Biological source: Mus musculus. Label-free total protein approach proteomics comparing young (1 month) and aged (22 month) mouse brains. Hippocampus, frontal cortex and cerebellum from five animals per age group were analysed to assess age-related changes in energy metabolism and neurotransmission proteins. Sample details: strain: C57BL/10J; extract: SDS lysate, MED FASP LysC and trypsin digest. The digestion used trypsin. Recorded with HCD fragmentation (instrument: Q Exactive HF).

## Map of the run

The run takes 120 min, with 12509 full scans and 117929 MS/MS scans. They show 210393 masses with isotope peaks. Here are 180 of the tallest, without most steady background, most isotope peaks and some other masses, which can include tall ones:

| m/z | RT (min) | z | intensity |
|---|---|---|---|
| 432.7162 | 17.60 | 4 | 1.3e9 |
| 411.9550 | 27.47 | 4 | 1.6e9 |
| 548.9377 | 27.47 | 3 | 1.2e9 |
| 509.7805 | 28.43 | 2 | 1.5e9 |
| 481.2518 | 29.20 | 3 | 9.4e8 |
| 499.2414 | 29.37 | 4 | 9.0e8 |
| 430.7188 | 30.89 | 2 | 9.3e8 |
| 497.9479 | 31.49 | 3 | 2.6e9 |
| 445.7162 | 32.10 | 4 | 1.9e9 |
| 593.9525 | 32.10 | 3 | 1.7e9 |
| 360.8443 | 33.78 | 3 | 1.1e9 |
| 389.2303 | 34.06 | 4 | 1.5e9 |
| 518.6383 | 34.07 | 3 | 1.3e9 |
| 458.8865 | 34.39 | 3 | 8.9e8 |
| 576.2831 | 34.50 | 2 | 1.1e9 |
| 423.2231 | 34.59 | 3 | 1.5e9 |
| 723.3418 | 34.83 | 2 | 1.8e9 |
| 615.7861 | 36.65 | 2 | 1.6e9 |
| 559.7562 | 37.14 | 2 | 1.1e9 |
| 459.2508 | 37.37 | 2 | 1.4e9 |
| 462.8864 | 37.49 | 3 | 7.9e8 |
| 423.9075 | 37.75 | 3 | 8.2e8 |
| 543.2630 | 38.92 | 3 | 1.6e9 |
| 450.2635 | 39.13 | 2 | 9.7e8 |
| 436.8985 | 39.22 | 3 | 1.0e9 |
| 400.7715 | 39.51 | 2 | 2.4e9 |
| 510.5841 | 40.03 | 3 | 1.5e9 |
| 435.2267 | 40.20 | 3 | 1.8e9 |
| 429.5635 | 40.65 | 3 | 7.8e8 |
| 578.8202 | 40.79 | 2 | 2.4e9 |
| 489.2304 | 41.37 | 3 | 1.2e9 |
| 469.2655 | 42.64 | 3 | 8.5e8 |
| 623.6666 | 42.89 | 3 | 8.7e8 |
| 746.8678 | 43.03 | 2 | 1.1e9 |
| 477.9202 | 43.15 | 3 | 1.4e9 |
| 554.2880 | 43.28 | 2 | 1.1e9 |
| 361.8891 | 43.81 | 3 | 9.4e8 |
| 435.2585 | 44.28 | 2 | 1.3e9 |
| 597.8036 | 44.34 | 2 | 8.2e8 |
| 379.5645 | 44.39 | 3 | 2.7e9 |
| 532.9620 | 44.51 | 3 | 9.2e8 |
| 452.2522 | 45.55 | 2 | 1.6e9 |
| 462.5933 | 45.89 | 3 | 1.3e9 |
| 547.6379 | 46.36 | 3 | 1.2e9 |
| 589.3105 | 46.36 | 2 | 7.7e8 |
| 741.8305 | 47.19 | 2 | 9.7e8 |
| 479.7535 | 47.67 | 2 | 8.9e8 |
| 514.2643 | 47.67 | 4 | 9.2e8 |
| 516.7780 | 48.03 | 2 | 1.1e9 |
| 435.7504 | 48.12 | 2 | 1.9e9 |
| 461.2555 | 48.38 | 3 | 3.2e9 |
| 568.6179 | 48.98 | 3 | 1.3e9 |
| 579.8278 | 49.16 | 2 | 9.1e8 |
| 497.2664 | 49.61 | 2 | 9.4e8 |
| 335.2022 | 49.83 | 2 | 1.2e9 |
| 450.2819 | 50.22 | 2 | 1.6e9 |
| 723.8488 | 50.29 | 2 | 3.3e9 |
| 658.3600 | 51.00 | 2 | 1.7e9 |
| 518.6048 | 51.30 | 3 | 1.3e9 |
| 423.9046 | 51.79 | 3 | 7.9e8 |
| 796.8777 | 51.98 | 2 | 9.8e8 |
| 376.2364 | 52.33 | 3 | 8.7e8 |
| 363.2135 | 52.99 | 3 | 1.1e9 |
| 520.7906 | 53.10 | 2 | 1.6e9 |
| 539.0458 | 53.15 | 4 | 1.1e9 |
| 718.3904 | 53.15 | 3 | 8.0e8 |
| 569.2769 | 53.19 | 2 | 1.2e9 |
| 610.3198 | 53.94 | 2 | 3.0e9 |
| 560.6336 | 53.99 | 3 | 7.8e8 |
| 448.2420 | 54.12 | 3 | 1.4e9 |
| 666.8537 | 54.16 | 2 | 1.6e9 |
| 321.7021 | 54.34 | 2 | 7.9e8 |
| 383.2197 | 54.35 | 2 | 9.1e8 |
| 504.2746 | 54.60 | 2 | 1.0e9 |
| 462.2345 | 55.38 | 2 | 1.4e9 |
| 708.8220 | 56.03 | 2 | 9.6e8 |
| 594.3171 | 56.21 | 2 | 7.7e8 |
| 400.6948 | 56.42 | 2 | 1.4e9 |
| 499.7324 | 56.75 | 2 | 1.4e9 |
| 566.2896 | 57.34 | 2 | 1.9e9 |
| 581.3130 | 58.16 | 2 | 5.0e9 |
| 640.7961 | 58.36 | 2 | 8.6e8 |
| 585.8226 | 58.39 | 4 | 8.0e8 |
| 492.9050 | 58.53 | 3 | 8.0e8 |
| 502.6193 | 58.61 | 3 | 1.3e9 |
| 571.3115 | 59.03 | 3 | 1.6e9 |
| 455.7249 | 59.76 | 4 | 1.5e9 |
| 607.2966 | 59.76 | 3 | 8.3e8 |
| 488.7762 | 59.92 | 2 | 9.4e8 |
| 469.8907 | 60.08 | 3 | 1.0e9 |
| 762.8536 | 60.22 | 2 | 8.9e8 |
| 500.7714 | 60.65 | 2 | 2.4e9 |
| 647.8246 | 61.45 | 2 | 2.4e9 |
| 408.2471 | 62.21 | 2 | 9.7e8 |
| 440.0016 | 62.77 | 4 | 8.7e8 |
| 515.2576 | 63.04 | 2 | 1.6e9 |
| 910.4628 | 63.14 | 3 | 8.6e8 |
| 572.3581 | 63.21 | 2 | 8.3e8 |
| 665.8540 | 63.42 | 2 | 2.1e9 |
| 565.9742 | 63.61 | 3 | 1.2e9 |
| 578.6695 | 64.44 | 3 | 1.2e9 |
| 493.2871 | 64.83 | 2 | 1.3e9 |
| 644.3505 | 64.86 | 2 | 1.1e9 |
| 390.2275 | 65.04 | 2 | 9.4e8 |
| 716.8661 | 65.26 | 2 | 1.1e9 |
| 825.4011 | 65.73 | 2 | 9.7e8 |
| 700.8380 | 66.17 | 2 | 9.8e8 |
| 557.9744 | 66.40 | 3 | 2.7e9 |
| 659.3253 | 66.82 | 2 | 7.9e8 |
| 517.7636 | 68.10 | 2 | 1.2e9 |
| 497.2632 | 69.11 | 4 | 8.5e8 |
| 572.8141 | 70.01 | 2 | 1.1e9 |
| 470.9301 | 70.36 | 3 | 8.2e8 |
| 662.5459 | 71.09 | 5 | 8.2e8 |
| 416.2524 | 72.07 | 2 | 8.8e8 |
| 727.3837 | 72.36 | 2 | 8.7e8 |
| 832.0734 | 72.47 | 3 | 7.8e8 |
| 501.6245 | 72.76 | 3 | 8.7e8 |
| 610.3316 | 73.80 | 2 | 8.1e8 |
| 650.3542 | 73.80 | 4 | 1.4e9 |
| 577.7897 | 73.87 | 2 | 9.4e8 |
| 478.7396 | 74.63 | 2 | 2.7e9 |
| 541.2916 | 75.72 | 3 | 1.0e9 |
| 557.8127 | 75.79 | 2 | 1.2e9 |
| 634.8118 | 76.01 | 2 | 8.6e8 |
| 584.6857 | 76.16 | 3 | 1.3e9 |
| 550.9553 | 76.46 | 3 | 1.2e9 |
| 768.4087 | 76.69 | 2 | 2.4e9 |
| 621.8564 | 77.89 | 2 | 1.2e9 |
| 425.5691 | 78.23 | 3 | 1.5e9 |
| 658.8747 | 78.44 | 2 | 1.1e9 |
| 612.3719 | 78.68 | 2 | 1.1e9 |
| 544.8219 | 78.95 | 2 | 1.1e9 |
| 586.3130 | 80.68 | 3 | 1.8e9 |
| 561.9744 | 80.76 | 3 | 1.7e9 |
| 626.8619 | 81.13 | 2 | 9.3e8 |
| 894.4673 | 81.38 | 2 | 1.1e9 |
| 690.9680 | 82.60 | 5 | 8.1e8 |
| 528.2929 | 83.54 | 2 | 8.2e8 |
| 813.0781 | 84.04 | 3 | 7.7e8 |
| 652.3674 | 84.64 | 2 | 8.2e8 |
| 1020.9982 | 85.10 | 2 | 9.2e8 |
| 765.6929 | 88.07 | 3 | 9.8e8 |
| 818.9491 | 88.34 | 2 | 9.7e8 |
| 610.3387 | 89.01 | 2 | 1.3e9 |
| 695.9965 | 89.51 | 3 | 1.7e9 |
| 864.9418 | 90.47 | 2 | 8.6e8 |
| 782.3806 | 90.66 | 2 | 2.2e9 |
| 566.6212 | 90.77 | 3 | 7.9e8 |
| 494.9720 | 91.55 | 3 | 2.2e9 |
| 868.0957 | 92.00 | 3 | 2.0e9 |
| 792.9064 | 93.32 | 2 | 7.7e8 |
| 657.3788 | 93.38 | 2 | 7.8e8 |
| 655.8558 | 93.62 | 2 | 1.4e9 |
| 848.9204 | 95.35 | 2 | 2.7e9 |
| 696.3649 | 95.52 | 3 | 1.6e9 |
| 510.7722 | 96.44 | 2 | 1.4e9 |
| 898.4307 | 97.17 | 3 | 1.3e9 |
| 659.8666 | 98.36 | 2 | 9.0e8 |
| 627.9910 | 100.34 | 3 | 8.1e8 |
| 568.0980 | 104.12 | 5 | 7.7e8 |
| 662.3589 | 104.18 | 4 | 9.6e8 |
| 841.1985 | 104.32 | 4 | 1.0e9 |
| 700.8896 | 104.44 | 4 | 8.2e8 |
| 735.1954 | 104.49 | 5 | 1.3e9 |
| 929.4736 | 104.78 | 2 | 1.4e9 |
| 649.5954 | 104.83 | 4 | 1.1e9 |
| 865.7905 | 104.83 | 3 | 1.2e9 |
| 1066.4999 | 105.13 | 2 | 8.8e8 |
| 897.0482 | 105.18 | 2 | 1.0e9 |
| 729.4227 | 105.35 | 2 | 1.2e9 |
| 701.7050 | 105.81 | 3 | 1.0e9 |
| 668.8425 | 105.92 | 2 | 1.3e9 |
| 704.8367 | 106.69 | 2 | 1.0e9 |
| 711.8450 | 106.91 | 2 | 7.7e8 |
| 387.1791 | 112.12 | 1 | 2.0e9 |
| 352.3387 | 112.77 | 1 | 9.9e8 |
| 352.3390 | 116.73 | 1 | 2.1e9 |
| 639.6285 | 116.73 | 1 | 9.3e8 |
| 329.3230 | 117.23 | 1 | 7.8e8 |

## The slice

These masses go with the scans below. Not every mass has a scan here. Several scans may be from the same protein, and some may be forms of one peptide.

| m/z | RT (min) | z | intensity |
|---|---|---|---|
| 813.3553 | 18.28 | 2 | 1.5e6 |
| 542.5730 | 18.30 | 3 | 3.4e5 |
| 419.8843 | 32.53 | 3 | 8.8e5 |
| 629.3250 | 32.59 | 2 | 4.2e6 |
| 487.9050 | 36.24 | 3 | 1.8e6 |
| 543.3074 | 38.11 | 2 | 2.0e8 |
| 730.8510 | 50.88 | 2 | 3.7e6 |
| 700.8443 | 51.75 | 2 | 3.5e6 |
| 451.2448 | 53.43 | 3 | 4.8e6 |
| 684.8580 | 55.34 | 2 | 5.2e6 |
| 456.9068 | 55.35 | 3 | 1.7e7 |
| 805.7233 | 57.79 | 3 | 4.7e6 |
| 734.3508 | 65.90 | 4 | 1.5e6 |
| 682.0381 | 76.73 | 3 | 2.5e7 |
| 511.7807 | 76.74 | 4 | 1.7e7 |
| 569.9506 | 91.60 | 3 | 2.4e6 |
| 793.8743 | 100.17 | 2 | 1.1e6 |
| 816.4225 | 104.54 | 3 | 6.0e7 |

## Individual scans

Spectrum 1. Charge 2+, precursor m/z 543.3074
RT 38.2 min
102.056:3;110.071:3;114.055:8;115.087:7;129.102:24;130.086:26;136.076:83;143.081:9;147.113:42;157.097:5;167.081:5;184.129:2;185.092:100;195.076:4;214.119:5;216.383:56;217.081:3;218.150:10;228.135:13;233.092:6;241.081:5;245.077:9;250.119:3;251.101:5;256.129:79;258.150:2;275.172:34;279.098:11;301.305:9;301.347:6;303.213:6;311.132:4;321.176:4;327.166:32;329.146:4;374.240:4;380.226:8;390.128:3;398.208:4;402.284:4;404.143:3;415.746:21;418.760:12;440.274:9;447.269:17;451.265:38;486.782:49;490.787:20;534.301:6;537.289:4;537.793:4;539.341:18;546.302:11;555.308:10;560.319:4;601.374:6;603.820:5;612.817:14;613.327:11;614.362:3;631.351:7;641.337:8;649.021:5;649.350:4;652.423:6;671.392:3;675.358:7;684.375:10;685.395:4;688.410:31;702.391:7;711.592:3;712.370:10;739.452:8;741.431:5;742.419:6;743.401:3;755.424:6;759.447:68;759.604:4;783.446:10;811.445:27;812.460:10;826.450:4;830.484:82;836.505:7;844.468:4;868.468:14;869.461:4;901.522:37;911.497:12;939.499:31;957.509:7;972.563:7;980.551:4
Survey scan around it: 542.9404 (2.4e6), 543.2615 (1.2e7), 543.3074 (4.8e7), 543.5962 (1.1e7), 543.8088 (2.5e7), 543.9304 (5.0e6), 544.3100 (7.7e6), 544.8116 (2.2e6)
Peak assignments: y1 +K 147.113, y2 +A 218.150, y3 +G 275.172, y4 +V 374.240, y6 +RA 601.374, y7 +S 688.410, y8 +A 759.447, y8^2 380.226, y9 +A 830.484, y9^2 415.746, y10 +A 901.522, y10^2 451.265, y11 +A 972.563, y11^2 486.782, b1 +(ac)-A 114.055, b2 +A 185.092, b3 +A 256.129, b4 +A 327.166, b7 +ASR 641.337, b7^2 321.176, b8 +A 712.370, b9 +V 811.445, b10 +G 868.468, b11 +A 939.499, y1-H2O 129.102, y1-NH3 130.086, y8-H2O 741.431, y8-NH3 742.419, b2-H2O 167.081, a2 157.097, a3 228.135, a8 684.375, a9 783.446, precursor-H2O^2 534.301, internal AA-CO 115.087, internal AA 143.081, internal AAA 214.119
What it could be: {"(ac)-AAAAASRAVGAK": "99%"}
From: NADH dehydrogenase [ubiquinone] 1 alpha subcomplex subunit 2 (Ndufa2, Q9CQ75)

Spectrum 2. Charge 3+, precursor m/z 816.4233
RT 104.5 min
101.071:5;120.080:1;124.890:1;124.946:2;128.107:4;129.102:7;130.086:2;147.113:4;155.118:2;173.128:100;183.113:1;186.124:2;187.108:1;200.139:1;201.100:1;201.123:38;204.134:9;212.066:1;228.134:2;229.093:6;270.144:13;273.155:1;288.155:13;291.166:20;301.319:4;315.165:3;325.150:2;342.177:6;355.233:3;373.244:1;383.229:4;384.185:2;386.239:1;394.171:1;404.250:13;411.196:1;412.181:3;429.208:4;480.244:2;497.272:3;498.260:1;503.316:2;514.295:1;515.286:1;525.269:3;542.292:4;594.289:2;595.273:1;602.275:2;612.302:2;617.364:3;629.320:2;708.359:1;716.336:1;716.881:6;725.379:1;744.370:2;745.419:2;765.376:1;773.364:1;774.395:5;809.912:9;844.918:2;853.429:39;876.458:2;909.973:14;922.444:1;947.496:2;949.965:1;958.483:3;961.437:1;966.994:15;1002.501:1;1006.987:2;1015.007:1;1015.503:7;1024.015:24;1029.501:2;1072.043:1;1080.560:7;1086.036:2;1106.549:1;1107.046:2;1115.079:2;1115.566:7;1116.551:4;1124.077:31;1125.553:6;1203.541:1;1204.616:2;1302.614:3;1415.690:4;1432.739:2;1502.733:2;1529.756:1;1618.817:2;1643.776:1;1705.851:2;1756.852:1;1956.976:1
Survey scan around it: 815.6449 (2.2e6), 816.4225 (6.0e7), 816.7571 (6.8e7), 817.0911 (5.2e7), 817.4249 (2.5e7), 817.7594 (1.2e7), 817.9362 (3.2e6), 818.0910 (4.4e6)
Peak assignments: y1 +K 147.113, y2 +G 204.134, y3 +S 291.166, y4 +L 404.250, y5 +V 503.316, y6 +N 617.364, y7 +Q 745.419, y8 +M 876.458, y9 +A 947.496, y13^2 716.881, y14^2 +D 774.395, y15 +A 1618.817, y15^2 809.912, y16 +S 1705.851, y16^2 853.429, y17^2 +L 909.973, y18^2 +N 966.994, y19^2 +N 1024.015, y20^2 +L 1080.560, y21^2 +S 1124.077, b2 +TV 201.123, b3 +S 288.155, b5 +LN 515.286, b6 +N 629.320, b10 1015.503, y1-H2O 129.102, y1-NH3 130.086, y2-H2O 186.124, y2-NH3 187.108, y3-H2O 273.155, y4-H2O 386.239, y16-NH3^2 844.918, y18-NH3^2 958.483, y19-H2O^2 1015.007, y20-NH3^2 1072.043, y21-NH3^2 1115.566, b2-H2O 183.113, b3-H2O 270.144, b4-H2O 383.229, b5-H2O 497.272, b5-NH3 498.260, b6-NH3 612.302, b7-NH3 725.379, a2 173.128, internal LN-CO 200.139, internal NN-CO 201.100, internal LN 228.134, internal NN 229.093, internal SLN 315.165, internal LNN 342.177, internal SLNN 429.208, immonium Q 101.071
What it could be: {"TVSLNNLSADEVTRAMQNVLSGK": "99%"}
From: NADH dehydrogenase [ubiquinone] 1 alpha subcomplex subunit 2 (Ndufa2, Q9CQ75)

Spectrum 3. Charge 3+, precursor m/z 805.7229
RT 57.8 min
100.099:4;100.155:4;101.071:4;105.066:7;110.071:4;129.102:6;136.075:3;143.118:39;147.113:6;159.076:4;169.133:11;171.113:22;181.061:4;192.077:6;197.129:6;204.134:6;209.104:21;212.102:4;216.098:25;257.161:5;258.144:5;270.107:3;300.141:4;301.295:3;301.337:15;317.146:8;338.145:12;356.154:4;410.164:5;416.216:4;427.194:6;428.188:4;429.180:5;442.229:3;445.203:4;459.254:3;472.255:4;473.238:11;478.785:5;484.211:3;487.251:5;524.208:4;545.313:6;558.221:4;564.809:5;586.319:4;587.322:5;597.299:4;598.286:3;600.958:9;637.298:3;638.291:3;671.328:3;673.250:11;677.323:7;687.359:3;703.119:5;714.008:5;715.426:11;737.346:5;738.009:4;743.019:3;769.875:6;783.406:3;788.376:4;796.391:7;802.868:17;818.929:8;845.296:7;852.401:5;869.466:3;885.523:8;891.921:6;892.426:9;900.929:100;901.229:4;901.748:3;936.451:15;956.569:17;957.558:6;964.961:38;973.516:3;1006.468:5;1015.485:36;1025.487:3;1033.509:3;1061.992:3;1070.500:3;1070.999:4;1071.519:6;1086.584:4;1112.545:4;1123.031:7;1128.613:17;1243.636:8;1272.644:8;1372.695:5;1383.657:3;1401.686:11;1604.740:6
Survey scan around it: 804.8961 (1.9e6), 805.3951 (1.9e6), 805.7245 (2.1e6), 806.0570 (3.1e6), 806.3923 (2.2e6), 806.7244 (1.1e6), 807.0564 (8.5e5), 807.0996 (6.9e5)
Peak assignments: y1 +K 147.113, y2 +G 204.134, y5 +RQG 545.313, y7 +GI 715.426, y9 +GL 885.523, y10 +A 956.569, y10^2 478.785, y12 +GD 1128.613, y12^2 564.809, y13 +D 1243.636, y14 +E 1372.695, y16 +CE 1604.740, y16^2 802.868, y17^2 +V 852.401, y18^2 +P 900.929, y19^2 +A 936.451, y20^2 +G 964.961, y21^2 +T 1015.485, y23^2 +SQ 1123.031, b2 +GI 171.113, b3 +S 258.144, b5 +QT 487.251, y1-H2O 129.102, y18-H2O^2 891.921, y18-NH3^2 892.426, y21-H2O^2 1006.468, y22-H2O^2 1070.500, y22-NH3^2 1070.999, b7-H2O 597.299, b7-NH3 598.286, a2 143.118, a5 459.254, internal TG 159.076, internal PV-CO 169.133, internal PV 197.129, internal SQ 216.098, internal SQT 317.146, internal PVCE 429.180, internal PVCEE 558.221, internal PVCEED 673.250, immonium Q 101.071
What it could be: {"GISQTGAPVCEEDGDAGLGIRQGGK": "99%"}
From: TP53-binding protein 1 (Tp53bp1, P70399)

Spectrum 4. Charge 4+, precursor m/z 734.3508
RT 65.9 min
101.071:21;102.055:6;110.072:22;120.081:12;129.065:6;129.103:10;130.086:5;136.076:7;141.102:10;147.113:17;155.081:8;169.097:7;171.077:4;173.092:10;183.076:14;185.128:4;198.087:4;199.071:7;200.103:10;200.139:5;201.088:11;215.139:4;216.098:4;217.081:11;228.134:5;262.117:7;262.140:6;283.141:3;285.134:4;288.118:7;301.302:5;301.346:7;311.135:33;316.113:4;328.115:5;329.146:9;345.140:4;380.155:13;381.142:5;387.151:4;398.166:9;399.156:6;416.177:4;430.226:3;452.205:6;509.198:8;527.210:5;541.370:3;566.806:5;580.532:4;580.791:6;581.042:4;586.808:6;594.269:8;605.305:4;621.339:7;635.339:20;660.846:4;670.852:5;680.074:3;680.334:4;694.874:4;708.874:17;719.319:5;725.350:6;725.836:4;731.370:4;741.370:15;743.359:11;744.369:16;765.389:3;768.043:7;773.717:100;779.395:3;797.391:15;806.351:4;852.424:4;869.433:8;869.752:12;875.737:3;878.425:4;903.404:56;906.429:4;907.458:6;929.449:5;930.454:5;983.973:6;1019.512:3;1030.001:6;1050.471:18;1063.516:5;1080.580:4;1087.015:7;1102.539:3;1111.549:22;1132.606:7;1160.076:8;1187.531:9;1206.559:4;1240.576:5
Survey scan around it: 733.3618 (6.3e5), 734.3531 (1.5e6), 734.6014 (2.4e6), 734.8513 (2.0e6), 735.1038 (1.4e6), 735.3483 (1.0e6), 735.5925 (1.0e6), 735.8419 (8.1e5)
Peak assignments: y1 +K 147.113, y2 +D 262.140, y6 719.319, y7 +S 806.351, y8 +P 903.404, y8^2 452.205, y9 +F 1050.471, y10 +H 1187.531, y10^2 594.269, y17^2 983.973, y18^2 +A 1019.512, y20^2 +PS 1111.549, y20^3 741.370, y21^2 +P 1160.076, y21^3 773.717, y22^3 +A 797.391, y24^3 +SE 869.433, b2 +EA 201.088, b3 +Q 329.146, b4 +S 416.177, y1-H2O 129.103, y1-NH3 130.086, y20-H2O^2 1102.539, b2-H2O 183.076, b3-H2O 311.135, b4-H2O 398.166, b4-NH3 399.156, b5-H2O 527.210, a1 102.055, a2 173.092, internal AP-CO 141.102, internal AP 169.097, internal QS-H2O 198.087, internal SE-H2O 199.071, internal AQ 200.103, internal NL-CO 200.139, internal QS 216.098, internal SE 217.081, internal NL 228.134, internal HF 285.134, internal SEA 288.118, internal QSE 345.140, internal QEE 387.151, immonium Q 101.071, immonium H 110.072, immonium F 120.081
What it could be: {"EAQSEAPPSAPDRANLLHFPSAQEEDK": "99%"}
From: TP53-binding protein 1 (Tp53bp1, P70399)

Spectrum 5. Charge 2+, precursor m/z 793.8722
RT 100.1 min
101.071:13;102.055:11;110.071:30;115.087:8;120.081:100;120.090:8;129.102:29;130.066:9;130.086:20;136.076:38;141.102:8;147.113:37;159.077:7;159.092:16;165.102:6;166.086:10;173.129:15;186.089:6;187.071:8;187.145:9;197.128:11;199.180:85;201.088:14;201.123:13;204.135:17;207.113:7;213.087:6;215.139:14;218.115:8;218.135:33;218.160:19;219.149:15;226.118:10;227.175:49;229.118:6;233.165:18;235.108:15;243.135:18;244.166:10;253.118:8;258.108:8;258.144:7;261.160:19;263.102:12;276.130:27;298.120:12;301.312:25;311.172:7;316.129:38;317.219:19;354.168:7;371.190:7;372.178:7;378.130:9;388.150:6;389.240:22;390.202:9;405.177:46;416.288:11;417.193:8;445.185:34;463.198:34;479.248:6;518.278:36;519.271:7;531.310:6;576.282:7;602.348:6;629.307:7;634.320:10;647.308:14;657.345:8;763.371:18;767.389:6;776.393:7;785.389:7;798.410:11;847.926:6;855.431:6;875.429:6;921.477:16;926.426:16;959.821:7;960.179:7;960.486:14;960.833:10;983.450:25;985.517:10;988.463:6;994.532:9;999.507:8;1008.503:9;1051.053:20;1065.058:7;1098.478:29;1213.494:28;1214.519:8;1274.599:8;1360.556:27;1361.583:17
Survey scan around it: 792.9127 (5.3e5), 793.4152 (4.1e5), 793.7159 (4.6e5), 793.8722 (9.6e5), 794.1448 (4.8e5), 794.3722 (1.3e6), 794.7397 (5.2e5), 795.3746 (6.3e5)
Peak assignments: y1 +K 147.113, y2 +G 204.135, y3 +L 317.219, y4 +V 416.288, y5 +D 531.310, y6 +C 634.320, y7 +E 763.371, y8 +Y 926.426, y9 +G 983.450, y10 +D 1098.478, y11 +D 1213.494, y12 +F 1360.556, b2 +LL 227.175, y1-H2O 129.102, y1-NH3 130.086, a2 199.180, internal FDD 378.130, immonium E 102.055, immonium F 120.081, immonium Y 136.076
What it could be: {"LLFDDGYECDVLGK": "99%"}
From: TP53-binding protein 1 (Tp53bp1, P70399)

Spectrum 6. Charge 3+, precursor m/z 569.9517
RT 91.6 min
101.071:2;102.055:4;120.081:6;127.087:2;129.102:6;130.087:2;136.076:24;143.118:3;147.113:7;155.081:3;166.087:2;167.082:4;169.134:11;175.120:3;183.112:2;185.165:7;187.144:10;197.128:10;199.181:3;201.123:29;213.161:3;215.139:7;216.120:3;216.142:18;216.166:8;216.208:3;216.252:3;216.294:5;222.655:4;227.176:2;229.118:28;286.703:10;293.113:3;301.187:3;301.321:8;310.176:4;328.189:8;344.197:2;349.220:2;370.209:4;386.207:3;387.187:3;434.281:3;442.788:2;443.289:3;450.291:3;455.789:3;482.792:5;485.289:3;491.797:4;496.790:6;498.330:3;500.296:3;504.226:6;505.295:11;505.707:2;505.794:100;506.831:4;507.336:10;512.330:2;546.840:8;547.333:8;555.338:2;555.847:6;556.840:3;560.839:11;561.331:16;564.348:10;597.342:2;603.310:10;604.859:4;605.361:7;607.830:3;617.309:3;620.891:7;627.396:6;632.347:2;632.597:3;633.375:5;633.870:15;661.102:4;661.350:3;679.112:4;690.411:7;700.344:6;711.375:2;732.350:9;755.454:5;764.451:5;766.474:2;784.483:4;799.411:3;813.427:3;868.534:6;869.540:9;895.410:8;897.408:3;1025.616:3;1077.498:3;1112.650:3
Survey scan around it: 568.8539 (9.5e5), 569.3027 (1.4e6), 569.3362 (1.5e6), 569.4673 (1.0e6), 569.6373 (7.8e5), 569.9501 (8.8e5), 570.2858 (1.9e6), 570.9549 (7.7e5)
Peak assignments: y1 +K 147.113, y5 603.310, y6 +E 732.350, y7 +Y 895.410, b2 +PV 197.128, b6 597.342, b7 +C 700.344, b8 +I 813.427, y1-H2O 129.102, y1-NH3 130.087, y3-H2O 386.207, y3-NH3 387.187, a2 169.134, immonium Q 101.071, immonium E 102.055, immonium F 120.081, immonium Y 136.076
What it could be: {"PVPVFGCIYEAQQEK": "90%"}
From: TP53-binding protein 1 (Tp53bp1, P70399)

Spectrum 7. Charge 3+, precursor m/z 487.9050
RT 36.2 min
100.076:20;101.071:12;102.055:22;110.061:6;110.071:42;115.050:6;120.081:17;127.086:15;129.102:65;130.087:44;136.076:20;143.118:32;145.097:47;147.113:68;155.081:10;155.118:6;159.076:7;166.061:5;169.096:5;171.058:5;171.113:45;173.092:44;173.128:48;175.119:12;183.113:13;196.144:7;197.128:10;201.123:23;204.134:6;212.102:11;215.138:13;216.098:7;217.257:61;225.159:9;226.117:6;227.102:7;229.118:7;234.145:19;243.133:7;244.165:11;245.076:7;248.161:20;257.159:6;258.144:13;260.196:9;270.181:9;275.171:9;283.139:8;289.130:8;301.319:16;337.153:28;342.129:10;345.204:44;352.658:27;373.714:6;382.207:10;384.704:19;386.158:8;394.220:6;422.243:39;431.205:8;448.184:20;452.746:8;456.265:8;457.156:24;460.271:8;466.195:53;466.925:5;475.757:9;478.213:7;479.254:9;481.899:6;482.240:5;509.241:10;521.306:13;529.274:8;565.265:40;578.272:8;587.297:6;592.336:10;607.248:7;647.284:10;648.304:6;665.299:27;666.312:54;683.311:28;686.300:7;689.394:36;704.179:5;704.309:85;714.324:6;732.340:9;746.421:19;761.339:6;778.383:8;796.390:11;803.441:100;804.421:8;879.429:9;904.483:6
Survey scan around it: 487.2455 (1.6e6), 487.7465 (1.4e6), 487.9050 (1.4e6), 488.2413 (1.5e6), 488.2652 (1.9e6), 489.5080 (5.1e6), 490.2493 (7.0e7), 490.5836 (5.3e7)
Peak assignments: y1 +K 147.113, y2 +S 234.145, y3 +C 337.153, y4 +E 466.195, y5 +V 565.265, y5^2 283.139, y6 +T 666.312, b2 +GG 115.050, b6 509.241, b8 +SS 683.311, b9 +L 796.390, y1-H2O 129.102, y1-NH3 130.087, y4-H2O 448.184, y6-H2O 648.304, b7-H2O 578.272, b8-H2O 665.299, b9-H2O 778.383, b10-H2O 879.429, precursor-H2O^3 481.899, immonium E 102.055, immonium H 110.071
What it could be: {"GGGLHSSSLTVECSK": "99%"}
From: TP53-binding protein 1 (Tp53bp1, P70399)

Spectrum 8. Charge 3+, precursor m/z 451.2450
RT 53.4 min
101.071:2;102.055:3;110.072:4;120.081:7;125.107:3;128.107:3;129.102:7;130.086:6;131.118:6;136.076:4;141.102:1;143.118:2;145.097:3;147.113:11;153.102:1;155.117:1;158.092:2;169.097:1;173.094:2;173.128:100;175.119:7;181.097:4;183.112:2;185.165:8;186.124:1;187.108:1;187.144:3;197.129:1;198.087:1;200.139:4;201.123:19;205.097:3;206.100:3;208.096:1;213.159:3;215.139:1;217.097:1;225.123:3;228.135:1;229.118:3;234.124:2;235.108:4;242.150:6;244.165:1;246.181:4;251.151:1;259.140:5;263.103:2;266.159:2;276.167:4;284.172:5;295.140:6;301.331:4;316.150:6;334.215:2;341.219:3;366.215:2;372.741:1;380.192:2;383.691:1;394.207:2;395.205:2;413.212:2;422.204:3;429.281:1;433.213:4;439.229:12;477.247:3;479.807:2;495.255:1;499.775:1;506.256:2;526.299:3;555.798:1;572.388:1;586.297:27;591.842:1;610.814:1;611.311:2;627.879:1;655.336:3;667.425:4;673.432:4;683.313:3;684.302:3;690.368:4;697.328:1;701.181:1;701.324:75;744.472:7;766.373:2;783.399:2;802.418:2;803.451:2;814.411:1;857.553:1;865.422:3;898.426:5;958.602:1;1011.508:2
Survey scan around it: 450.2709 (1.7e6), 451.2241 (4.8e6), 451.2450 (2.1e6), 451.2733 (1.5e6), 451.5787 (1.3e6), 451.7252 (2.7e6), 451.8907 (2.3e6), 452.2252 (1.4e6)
Peak assignments: y1 +K 147.113, y2 +H 284.172, y3 +E 413.212, y4 +L 526.299, y5 +E 655.336, y6 +Q 783.399, y7 +D 898.426, y8 +L 1011.508, y8^2 506.256, y9^2 +V 555.798, b2 +LQ 242.150, b3 +V 341.219, y1-H2O 129.102, y1-NH3 130.086, y2-H2O 266.159, y3-H2O 395.205, y6-NH3 766.373, y6-NH3^2 383.691, y10-H2O^2 610.814, y10-NH3^2 611.311, b2-NH3 225.123, immonium Q 101.071, immonium E 102.055, immonium H 110.072
What it could be: {"LQVLDQELEHK": "90%"}
From: TP53-binding protein 1 (Tp53bp1, P70399)
Another precursor seems to contribute: SLDFYTR/2 at m/z 451.22, with y1 175.119, b2 201.123, y2 276.167, b3 316.150, y3 439.229, y4 586.297, y5 701.324, y6 814.411

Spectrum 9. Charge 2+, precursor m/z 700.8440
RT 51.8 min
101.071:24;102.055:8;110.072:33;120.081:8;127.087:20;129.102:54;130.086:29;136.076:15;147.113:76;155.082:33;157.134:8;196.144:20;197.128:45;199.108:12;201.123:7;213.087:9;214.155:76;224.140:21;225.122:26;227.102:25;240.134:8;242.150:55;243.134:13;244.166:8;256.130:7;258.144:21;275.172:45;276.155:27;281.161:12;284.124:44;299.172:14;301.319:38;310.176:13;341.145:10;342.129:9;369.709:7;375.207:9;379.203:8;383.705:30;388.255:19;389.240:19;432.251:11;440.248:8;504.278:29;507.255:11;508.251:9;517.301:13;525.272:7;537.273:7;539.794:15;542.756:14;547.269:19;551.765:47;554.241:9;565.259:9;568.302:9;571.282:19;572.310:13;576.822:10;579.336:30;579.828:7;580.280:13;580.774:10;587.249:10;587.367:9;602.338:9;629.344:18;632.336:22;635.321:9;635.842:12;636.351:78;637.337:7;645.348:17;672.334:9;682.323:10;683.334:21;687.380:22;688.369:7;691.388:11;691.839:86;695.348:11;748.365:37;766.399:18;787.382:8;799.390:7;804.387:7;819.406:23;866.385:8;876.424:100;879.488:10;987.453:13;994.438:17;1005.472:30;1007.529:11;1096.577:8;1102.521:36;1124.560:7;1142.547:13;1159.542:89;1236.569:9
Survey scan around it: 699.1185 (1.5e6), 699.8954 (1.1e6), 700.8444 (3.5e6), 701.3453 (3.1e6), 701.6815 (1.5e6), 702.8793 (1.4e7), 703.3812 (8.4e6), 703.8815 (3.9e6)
Peak assignments: y1 +K 147.113, y2 +E 276.155, y3 +L 389.240, y4 +Q 517.301, y6 +CQ 748.365, y7 +A 819.406, y8 +G 876.424, y9 +E 1005.472, y10 +P 1102.521, y10^2 551.765, y11 +G 1159.542, y11^2 580.280, b2 +QL 242.150, b3 +G 299.172, b5 +PE 525.272, y1-H2O 129.102, y1-NH3 130.086, y2-H2O 258.144, y9-H2O 987.453, y10-H2O^2 542.756, b2-H2O 224.140, b2-NH3 225.122, b3-H2O 281.161, b4-NH3 379.203, b5-H2O 507.255, b6-NH3 565.259, b7-H2O 635.321, b9-H2O 866.385, b10-H2O 994.438, b12-H2O 1236.569, a1 101.071, a2 214.155, precursor-H2O^2 691.839, internal GP-CO 127.087, internal GP 155.082, internal PE-CO 199.108, internal PE 227.102, internal LE 243.134, internal GPE 284.124, internal GPEG 341.145, immonium E 102.055
What it could be: {"QLGPEGACQQLEK": "99%"}
From: TP53-binding protein 1 (Tp53bp1, P70399)

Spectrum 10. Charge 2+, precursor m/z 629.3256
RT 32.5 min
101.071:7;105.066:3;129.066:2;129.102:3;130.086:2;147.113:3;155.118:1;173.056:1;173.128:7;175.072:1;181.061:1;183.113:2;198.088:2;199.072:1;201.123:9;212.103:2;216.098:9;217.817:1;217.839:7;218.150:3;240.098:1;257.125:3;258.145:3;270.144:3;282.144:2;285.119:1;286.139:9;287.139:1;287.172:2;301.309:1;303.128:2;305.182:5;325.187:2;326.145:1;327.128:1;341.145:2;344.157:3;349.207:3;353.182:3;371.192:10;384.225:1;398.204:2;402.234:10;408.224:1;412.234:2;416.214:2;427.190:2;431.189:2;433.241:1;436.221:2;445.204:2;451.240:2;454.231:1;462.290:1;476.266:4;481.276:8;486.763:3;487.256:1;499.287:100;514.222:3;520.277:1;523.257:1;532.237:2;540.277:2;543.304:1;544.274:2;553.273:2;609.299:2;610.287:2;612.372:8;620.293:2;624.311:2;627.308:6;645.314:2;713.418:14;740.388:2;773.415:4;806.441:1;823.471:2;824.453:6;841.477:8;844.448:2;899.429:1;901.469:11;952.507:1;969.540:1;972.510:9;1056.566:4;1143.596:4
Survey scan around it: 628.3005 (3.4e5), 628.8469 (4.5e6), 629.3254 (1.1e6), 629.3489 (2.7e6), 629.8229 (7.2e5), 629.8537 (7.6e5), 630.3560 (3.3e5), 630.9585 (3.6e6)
Peak assignments: y1 +K 147.113, y3 +TT 349.207, y4 +I 462.290, y7 +SSH 773.415, y8 +A 844.448, y9 +G 901.469, y9^2 451.240, y10 +A 972.510, y10^2 486.763, y11^2 +L 543.304, b2 +DG 173.056, b3 +L 286.139, y1-H2O 129.102, y1-NH3 130.086, a3 258.145
What it could be: {"DGLAGASSHITTK": "90%"}
From: GDNF family receptor alpha-1 (Gfra1, P97785)

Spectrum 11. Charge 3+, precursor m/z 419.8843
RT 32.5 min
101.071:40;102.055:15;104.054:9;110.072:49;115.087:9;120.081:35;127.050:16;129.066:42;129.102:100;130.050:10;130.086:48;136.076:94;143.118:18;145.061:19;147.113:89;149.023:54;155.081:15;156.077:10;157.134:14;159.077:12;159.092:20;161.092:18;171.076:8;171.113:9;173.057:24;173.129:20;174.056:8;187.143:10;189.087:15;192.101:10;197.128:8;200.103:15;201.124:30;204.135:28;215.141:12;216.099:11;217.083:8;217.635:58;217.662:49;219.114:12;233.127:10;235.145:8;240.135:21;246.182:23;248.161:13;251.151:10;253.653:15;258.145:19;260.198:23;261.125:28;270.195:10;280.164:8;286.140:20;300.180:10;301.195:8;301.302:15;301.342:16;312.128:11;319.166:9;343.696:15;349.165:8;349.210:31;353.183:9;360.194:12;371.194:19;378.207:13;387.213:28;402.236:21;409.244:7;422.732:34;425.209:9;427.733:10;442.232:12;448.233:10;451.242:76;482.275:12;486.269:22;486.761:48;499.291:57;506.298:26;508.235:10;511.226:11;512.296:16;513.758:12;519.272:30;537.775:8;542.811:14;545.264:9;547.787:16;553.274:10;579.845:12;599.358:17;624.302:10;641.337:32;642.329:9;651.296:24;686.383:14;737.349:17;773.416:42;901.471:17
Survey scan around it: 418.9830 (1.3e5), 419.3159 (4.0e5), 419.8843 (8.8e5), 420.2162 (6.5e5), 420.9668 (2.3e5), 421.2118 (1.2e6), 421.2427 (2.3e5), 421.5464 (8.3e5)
Same neutral mass as scan 10, in a different charge state and at about the same time. Recurring here: scan 10's b2, b3, y1, y3, y7, y9, y9^2 and y10^2.
Peak assignments: y1 +K 147.113, y2 +T 248.161, y3 +T 349.210, y5 +HI 599.358, y5^2 300.180, y6 +S 686.383, y6^2 343.696, y7 +S 773.416, y7^2 387.213, y8^2 +A 422.732, y9 +G 901.471, y9^2 451.242, y10^2 +A 486.761, b2 +DG 173.057, b3 +L 286.140, y1-H2O 129.102, y1-NH3 130.086, y7-H2O^2 378.207, y9-H2O^2 442.232, a2 145.061, a3 258.145, internal AGA 200.103, internal GAS 216.099, immonium H 110.072
What it could be: {"DGLAGASSHITTK": "99%"}
From: GDNF family receptor alpha-1 (Gfra1, P97785)

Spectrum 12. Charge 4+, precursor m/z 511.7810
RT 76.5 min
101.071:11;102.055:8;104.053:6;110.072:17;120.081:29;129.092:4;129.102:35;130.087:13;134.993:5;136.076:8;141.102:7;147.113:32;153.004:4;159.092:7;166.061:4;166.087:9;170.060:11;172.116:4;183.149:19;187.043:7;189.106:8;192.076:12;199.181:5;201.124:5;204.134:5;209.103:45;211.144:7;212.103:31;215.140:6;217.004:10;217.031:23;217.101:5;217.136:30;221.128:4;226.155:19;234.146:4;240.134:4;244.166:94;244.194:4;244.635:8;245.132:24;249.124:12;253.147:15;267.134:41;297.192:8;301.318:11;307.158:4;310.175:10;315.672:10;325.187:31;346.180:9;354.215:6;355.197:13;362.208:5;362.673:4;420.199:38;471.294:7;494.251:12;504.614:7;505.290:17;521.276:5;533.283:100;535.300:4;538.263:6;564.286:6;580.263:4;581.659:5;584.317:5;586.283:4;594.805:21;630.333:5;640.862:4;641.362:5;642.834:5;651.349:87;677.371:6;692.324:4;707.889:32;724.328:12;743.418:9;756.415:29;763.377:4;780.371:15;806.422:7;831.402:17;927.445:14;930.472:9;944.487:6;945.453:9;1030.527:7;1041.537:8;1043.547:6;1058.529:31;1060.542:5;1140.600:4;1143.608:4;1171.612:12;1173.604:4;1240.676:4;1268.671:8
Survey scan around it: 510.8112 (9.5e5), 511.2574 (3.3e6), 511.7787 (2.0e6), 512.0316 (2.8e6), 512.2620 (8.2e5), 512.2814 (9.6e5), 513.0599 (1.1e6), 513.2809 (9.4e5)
Peak assignments: y1 +K 147.113, y2 +P 244.166, y4 +VQ 471.294, y9^2 538.263, y10^2 +I 594.805, y11^2 +L 651.349, y12^2 +I 707.889, y13^2 +P 756.415, y13^3 504.614, b2 +AH 209.103, b4 +PN 420.199, b5 +L 533.283, b6 +P 630.333, b6^2 315.672, b7 +I 743.418, y1-H2O 129.102, y1-NH3 130.087, y2-H2O 226.155, y3-H2O 354.215, y3-NH3 355.197, y11-NH3^2 642.834, b6-NH3^2 307.158, a5 505.290, internal LP-CO 183.149, internal LP 211.144, internal PN 212.103, internal PNL 325.187, immonium Q 101.071, immonium E 102.055, immonium H 110.072
What it could be: {"AHPNLPILIRECSEVQPK": "99%"}
From: NADH dehydrogenase [ubiquinone] 1 alpha subcomplex subunit 2 (Ndufa2, Q9CQ75)

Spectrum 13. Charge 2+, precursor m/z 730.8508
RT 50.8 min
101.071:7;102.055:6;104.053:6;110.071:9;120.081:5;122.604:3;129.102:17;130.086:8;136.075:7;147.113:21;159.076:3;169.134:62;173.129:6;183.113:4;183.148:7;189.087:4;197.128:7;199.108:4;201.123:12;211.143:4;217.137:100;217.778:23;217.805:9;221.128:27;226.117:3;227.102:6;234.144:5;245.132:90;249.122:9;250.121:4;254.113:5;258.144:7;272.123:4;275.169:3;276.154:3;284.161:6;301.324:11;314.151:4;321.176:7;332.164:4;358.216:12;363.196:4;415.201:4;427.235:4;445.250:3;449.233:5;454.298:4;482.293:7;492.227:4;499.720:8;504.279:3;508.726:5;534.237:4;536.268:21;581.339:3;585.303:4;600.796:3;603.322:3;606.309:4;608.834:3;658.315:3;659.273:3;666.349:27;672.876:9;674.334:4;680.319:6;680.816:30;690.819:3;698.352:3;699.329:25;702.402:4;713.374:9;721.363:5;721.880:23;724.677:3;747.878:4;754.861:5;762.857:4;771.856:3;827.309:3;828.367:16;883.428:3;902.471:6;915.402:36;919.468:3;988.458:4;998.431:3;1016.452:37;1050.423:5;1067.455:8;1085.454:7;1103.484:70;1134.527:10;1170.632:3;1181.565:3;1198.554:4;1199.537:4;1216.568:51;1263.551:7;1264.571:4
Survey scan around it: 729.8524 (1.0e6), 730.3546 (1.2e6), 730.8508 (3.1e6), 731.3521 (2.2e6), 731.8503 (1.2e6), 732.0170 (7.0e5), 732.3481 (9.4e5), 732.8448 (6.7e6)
Peak assignments: y1 +K 147.113, y2 +S 234.144, y3 +S 321.176, y4 +Q 449.233, y5 +S 536.268, y6 +Y 699.329, y7 +E 828.367, y8 +S 915.402, y9 +T 1016.452, y9^2 508.726, y10 +S 1103.484, y11 +L 1216.568, b2 +LM 245.132, b3 +L 358.216, b4 +S 445.250, y1-H2O 129.102, y1-NH3 130.086, y9-H2O 998.431, y9-H2O^2 499.720, y11-H2O 1198.554, y11-NH3 1199.537, b4-H2O 427.235, a2 217.137, internal LS-CO 173.129, internal LS-H2O 183.113, internal ST 189.087, internal LS 201.123, internal MLS-H2O 314.151, internal MLS 332.164, immonium Q 101.071, immonium E 102.055, immonium M 104.053, immonium Y 136.075
What it could be: {"LMLSTSEYSQSSK": "99%"}
From: TP53-binding protein 1 (Tp53bp1, P70399)

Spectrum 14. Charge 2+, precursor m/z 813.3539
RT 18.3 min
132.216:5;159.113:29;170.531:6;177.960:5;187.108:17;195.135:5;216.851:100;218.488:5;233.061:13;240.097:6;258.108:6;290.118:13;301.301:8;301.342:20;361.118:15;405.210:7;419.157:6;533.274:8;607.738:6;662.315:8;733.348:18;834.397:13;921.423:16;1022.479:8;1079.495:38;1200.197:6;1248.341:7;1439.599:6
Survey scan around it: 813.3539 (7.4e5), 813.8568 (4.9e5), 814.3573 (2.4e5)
Peak assignments: y4 405.210, y5 +Q 533.274, y6 +E 662.315, y7 +A 733.348, y8 +T 834.397, y9 +S 921.423, y10 +T 1022.479, y11 +G 1079.495, y14 +CEQ 1439.599, b2 +SV 187.108, b3 +C 290.118, b4 +E 419.157, a2 159.113, internal CE 233.061, internal EQ-H2O 240.097, internal EQ 258.108, internal CEQ 361.118
What it could be: {"SVCEQGTSTAEQNSGK": "99%"}
From: TP53-binding protein 1 (Tp53bp1, P70399)

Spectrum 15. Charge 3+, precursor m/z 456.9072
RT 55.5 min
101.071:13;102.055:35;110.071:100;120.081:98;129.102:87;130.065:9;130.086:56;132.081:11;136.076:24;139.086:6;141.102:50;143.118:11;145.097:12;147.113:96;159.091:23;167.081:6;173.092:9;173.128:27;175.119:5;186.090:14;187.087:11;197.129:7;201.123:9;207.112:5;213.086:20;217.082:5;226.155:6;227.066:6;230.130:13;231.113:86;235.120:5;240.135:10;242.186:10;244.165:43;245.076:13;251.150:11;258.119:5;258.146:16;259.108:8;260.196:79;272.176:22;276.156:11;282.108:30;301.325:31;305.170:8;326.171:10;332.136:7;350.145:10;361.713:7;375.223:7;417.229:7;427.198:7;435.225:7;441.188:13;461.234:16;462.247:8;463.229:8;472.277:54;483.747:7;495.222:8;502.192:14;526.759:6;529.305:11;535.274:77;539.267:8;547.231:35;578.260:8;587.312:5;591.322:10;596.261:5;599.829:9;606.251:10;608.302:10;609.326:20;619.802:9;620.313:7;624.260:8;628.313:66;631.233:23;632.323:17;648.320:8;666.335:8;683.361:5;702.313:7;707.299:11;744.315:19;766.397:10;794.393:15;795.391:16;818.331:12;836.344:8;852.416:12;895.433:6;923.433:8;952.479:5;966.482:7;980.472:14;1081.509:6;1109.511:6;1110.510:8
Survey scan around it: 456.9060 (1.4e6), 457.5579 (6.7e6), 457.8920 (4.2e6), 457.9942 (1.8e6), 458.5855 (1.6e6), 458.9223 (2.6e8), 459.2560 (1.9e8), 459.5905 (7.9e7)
Peak assignments: y1 +K 147.113, y2 +E 276.156, y4 +GQ 461.234, y5 +F 608.302, y9^2 535.274, y10^2 +W 628.313, y1-H2O 129.102, y1-NH3 130.086, y2-H2O 258.146, y9-NH3^2 526.759, y10-NH3^2 619.802, a2 272.176, internal ARYA 462.247, immonium Q 101.071, immonium E 102.055, immonium F 120.081, immonium Y 136.076, immonium W 159.091
What it could be: {"LWARYAFGQEK": "99%"}
From: NADH dehydrogenase [ubiquinone] 1 alpha subcomplex subunit 2 (Ndufa2, Q9CQ75)

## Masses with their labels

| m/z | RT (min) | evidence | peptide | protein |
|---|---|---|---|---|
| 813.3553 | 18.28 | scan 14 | SVCEQGTSTAEQNSGK | Tp53bp1 |
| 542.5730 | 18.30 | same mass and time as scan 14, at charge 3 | SVCEQGTSTAEQNSGK | Tp53bp1 |
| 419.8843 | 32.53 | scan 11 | DGLAGASSHITTK | Gfra1 |
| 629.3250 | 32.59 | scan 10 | DGLAGASSHITTK | Gfra1 |
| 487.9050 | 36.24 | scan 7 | GGGLHSSSLTVECSK | Tp53bp1 |
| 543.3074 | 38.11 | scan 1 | (ac)-AAAAASRAVGAK | Ndufa2 |
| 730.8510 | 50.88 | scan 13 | LMLSTSEYSQSSK | Tp53bp1 |
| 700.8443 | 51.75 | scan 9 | QLGPEGACQQLEK | Tp53bp1 |
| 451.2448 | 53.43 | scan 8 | LQVLDQELEHK | Tp53bp1 |
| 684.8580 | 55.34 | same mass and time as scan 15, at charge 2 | LWARYAFGQEK | Ndufa2 |
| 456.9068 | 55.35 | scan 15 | LWARYAFGQEK | Ndufa2 |
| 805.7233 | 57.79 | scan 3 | GISQTGAPVCEEDGDAGLGIRQGGK | Tp53bp1 |
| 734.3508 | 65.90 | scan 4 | EAQSEAPPSAPDRANLLHFPSAQEEDK | Tp53bp1 |
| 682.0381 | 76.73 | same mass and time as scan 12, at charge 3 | AHPNLPILIRECSEVQPK | Ndufa2 |
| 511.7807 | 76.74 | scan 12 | AHPNLPILIRECSEVQPK | Ndufa2 |
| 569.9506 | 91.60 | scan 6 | PVPVFGCIYEAQQEK | Tp53bp1 |
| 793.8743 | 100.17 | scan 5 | LLFDDGYECDVLGK | Tp53bp1 |
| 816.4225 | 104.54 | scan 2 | TVSLNNLSADEVTRAMQNVLSGK | Ndufa2 |

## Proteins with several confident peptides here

- Scans 1, 2, 12 and 15: 4 peptides of NADH dehydrogenase [ubiquinone] 1 alpha subcomplex subunit 2 (Ndufa2, Q9CQ75). These scans cover residues 2-13 and 47-98 of its 99 residues.
- Scans 3, 4, 5, 6, 7, 8, 9, 13 and 14: 9 peptides of TP53-binding protein 1 (Tp53bp1, P70399). These scans cover residues 477-491, 515-527, 723-733, 864-876, 1022-1063, 1173-1188, 1363-1387 and 1514-1527 of its 1969 residues.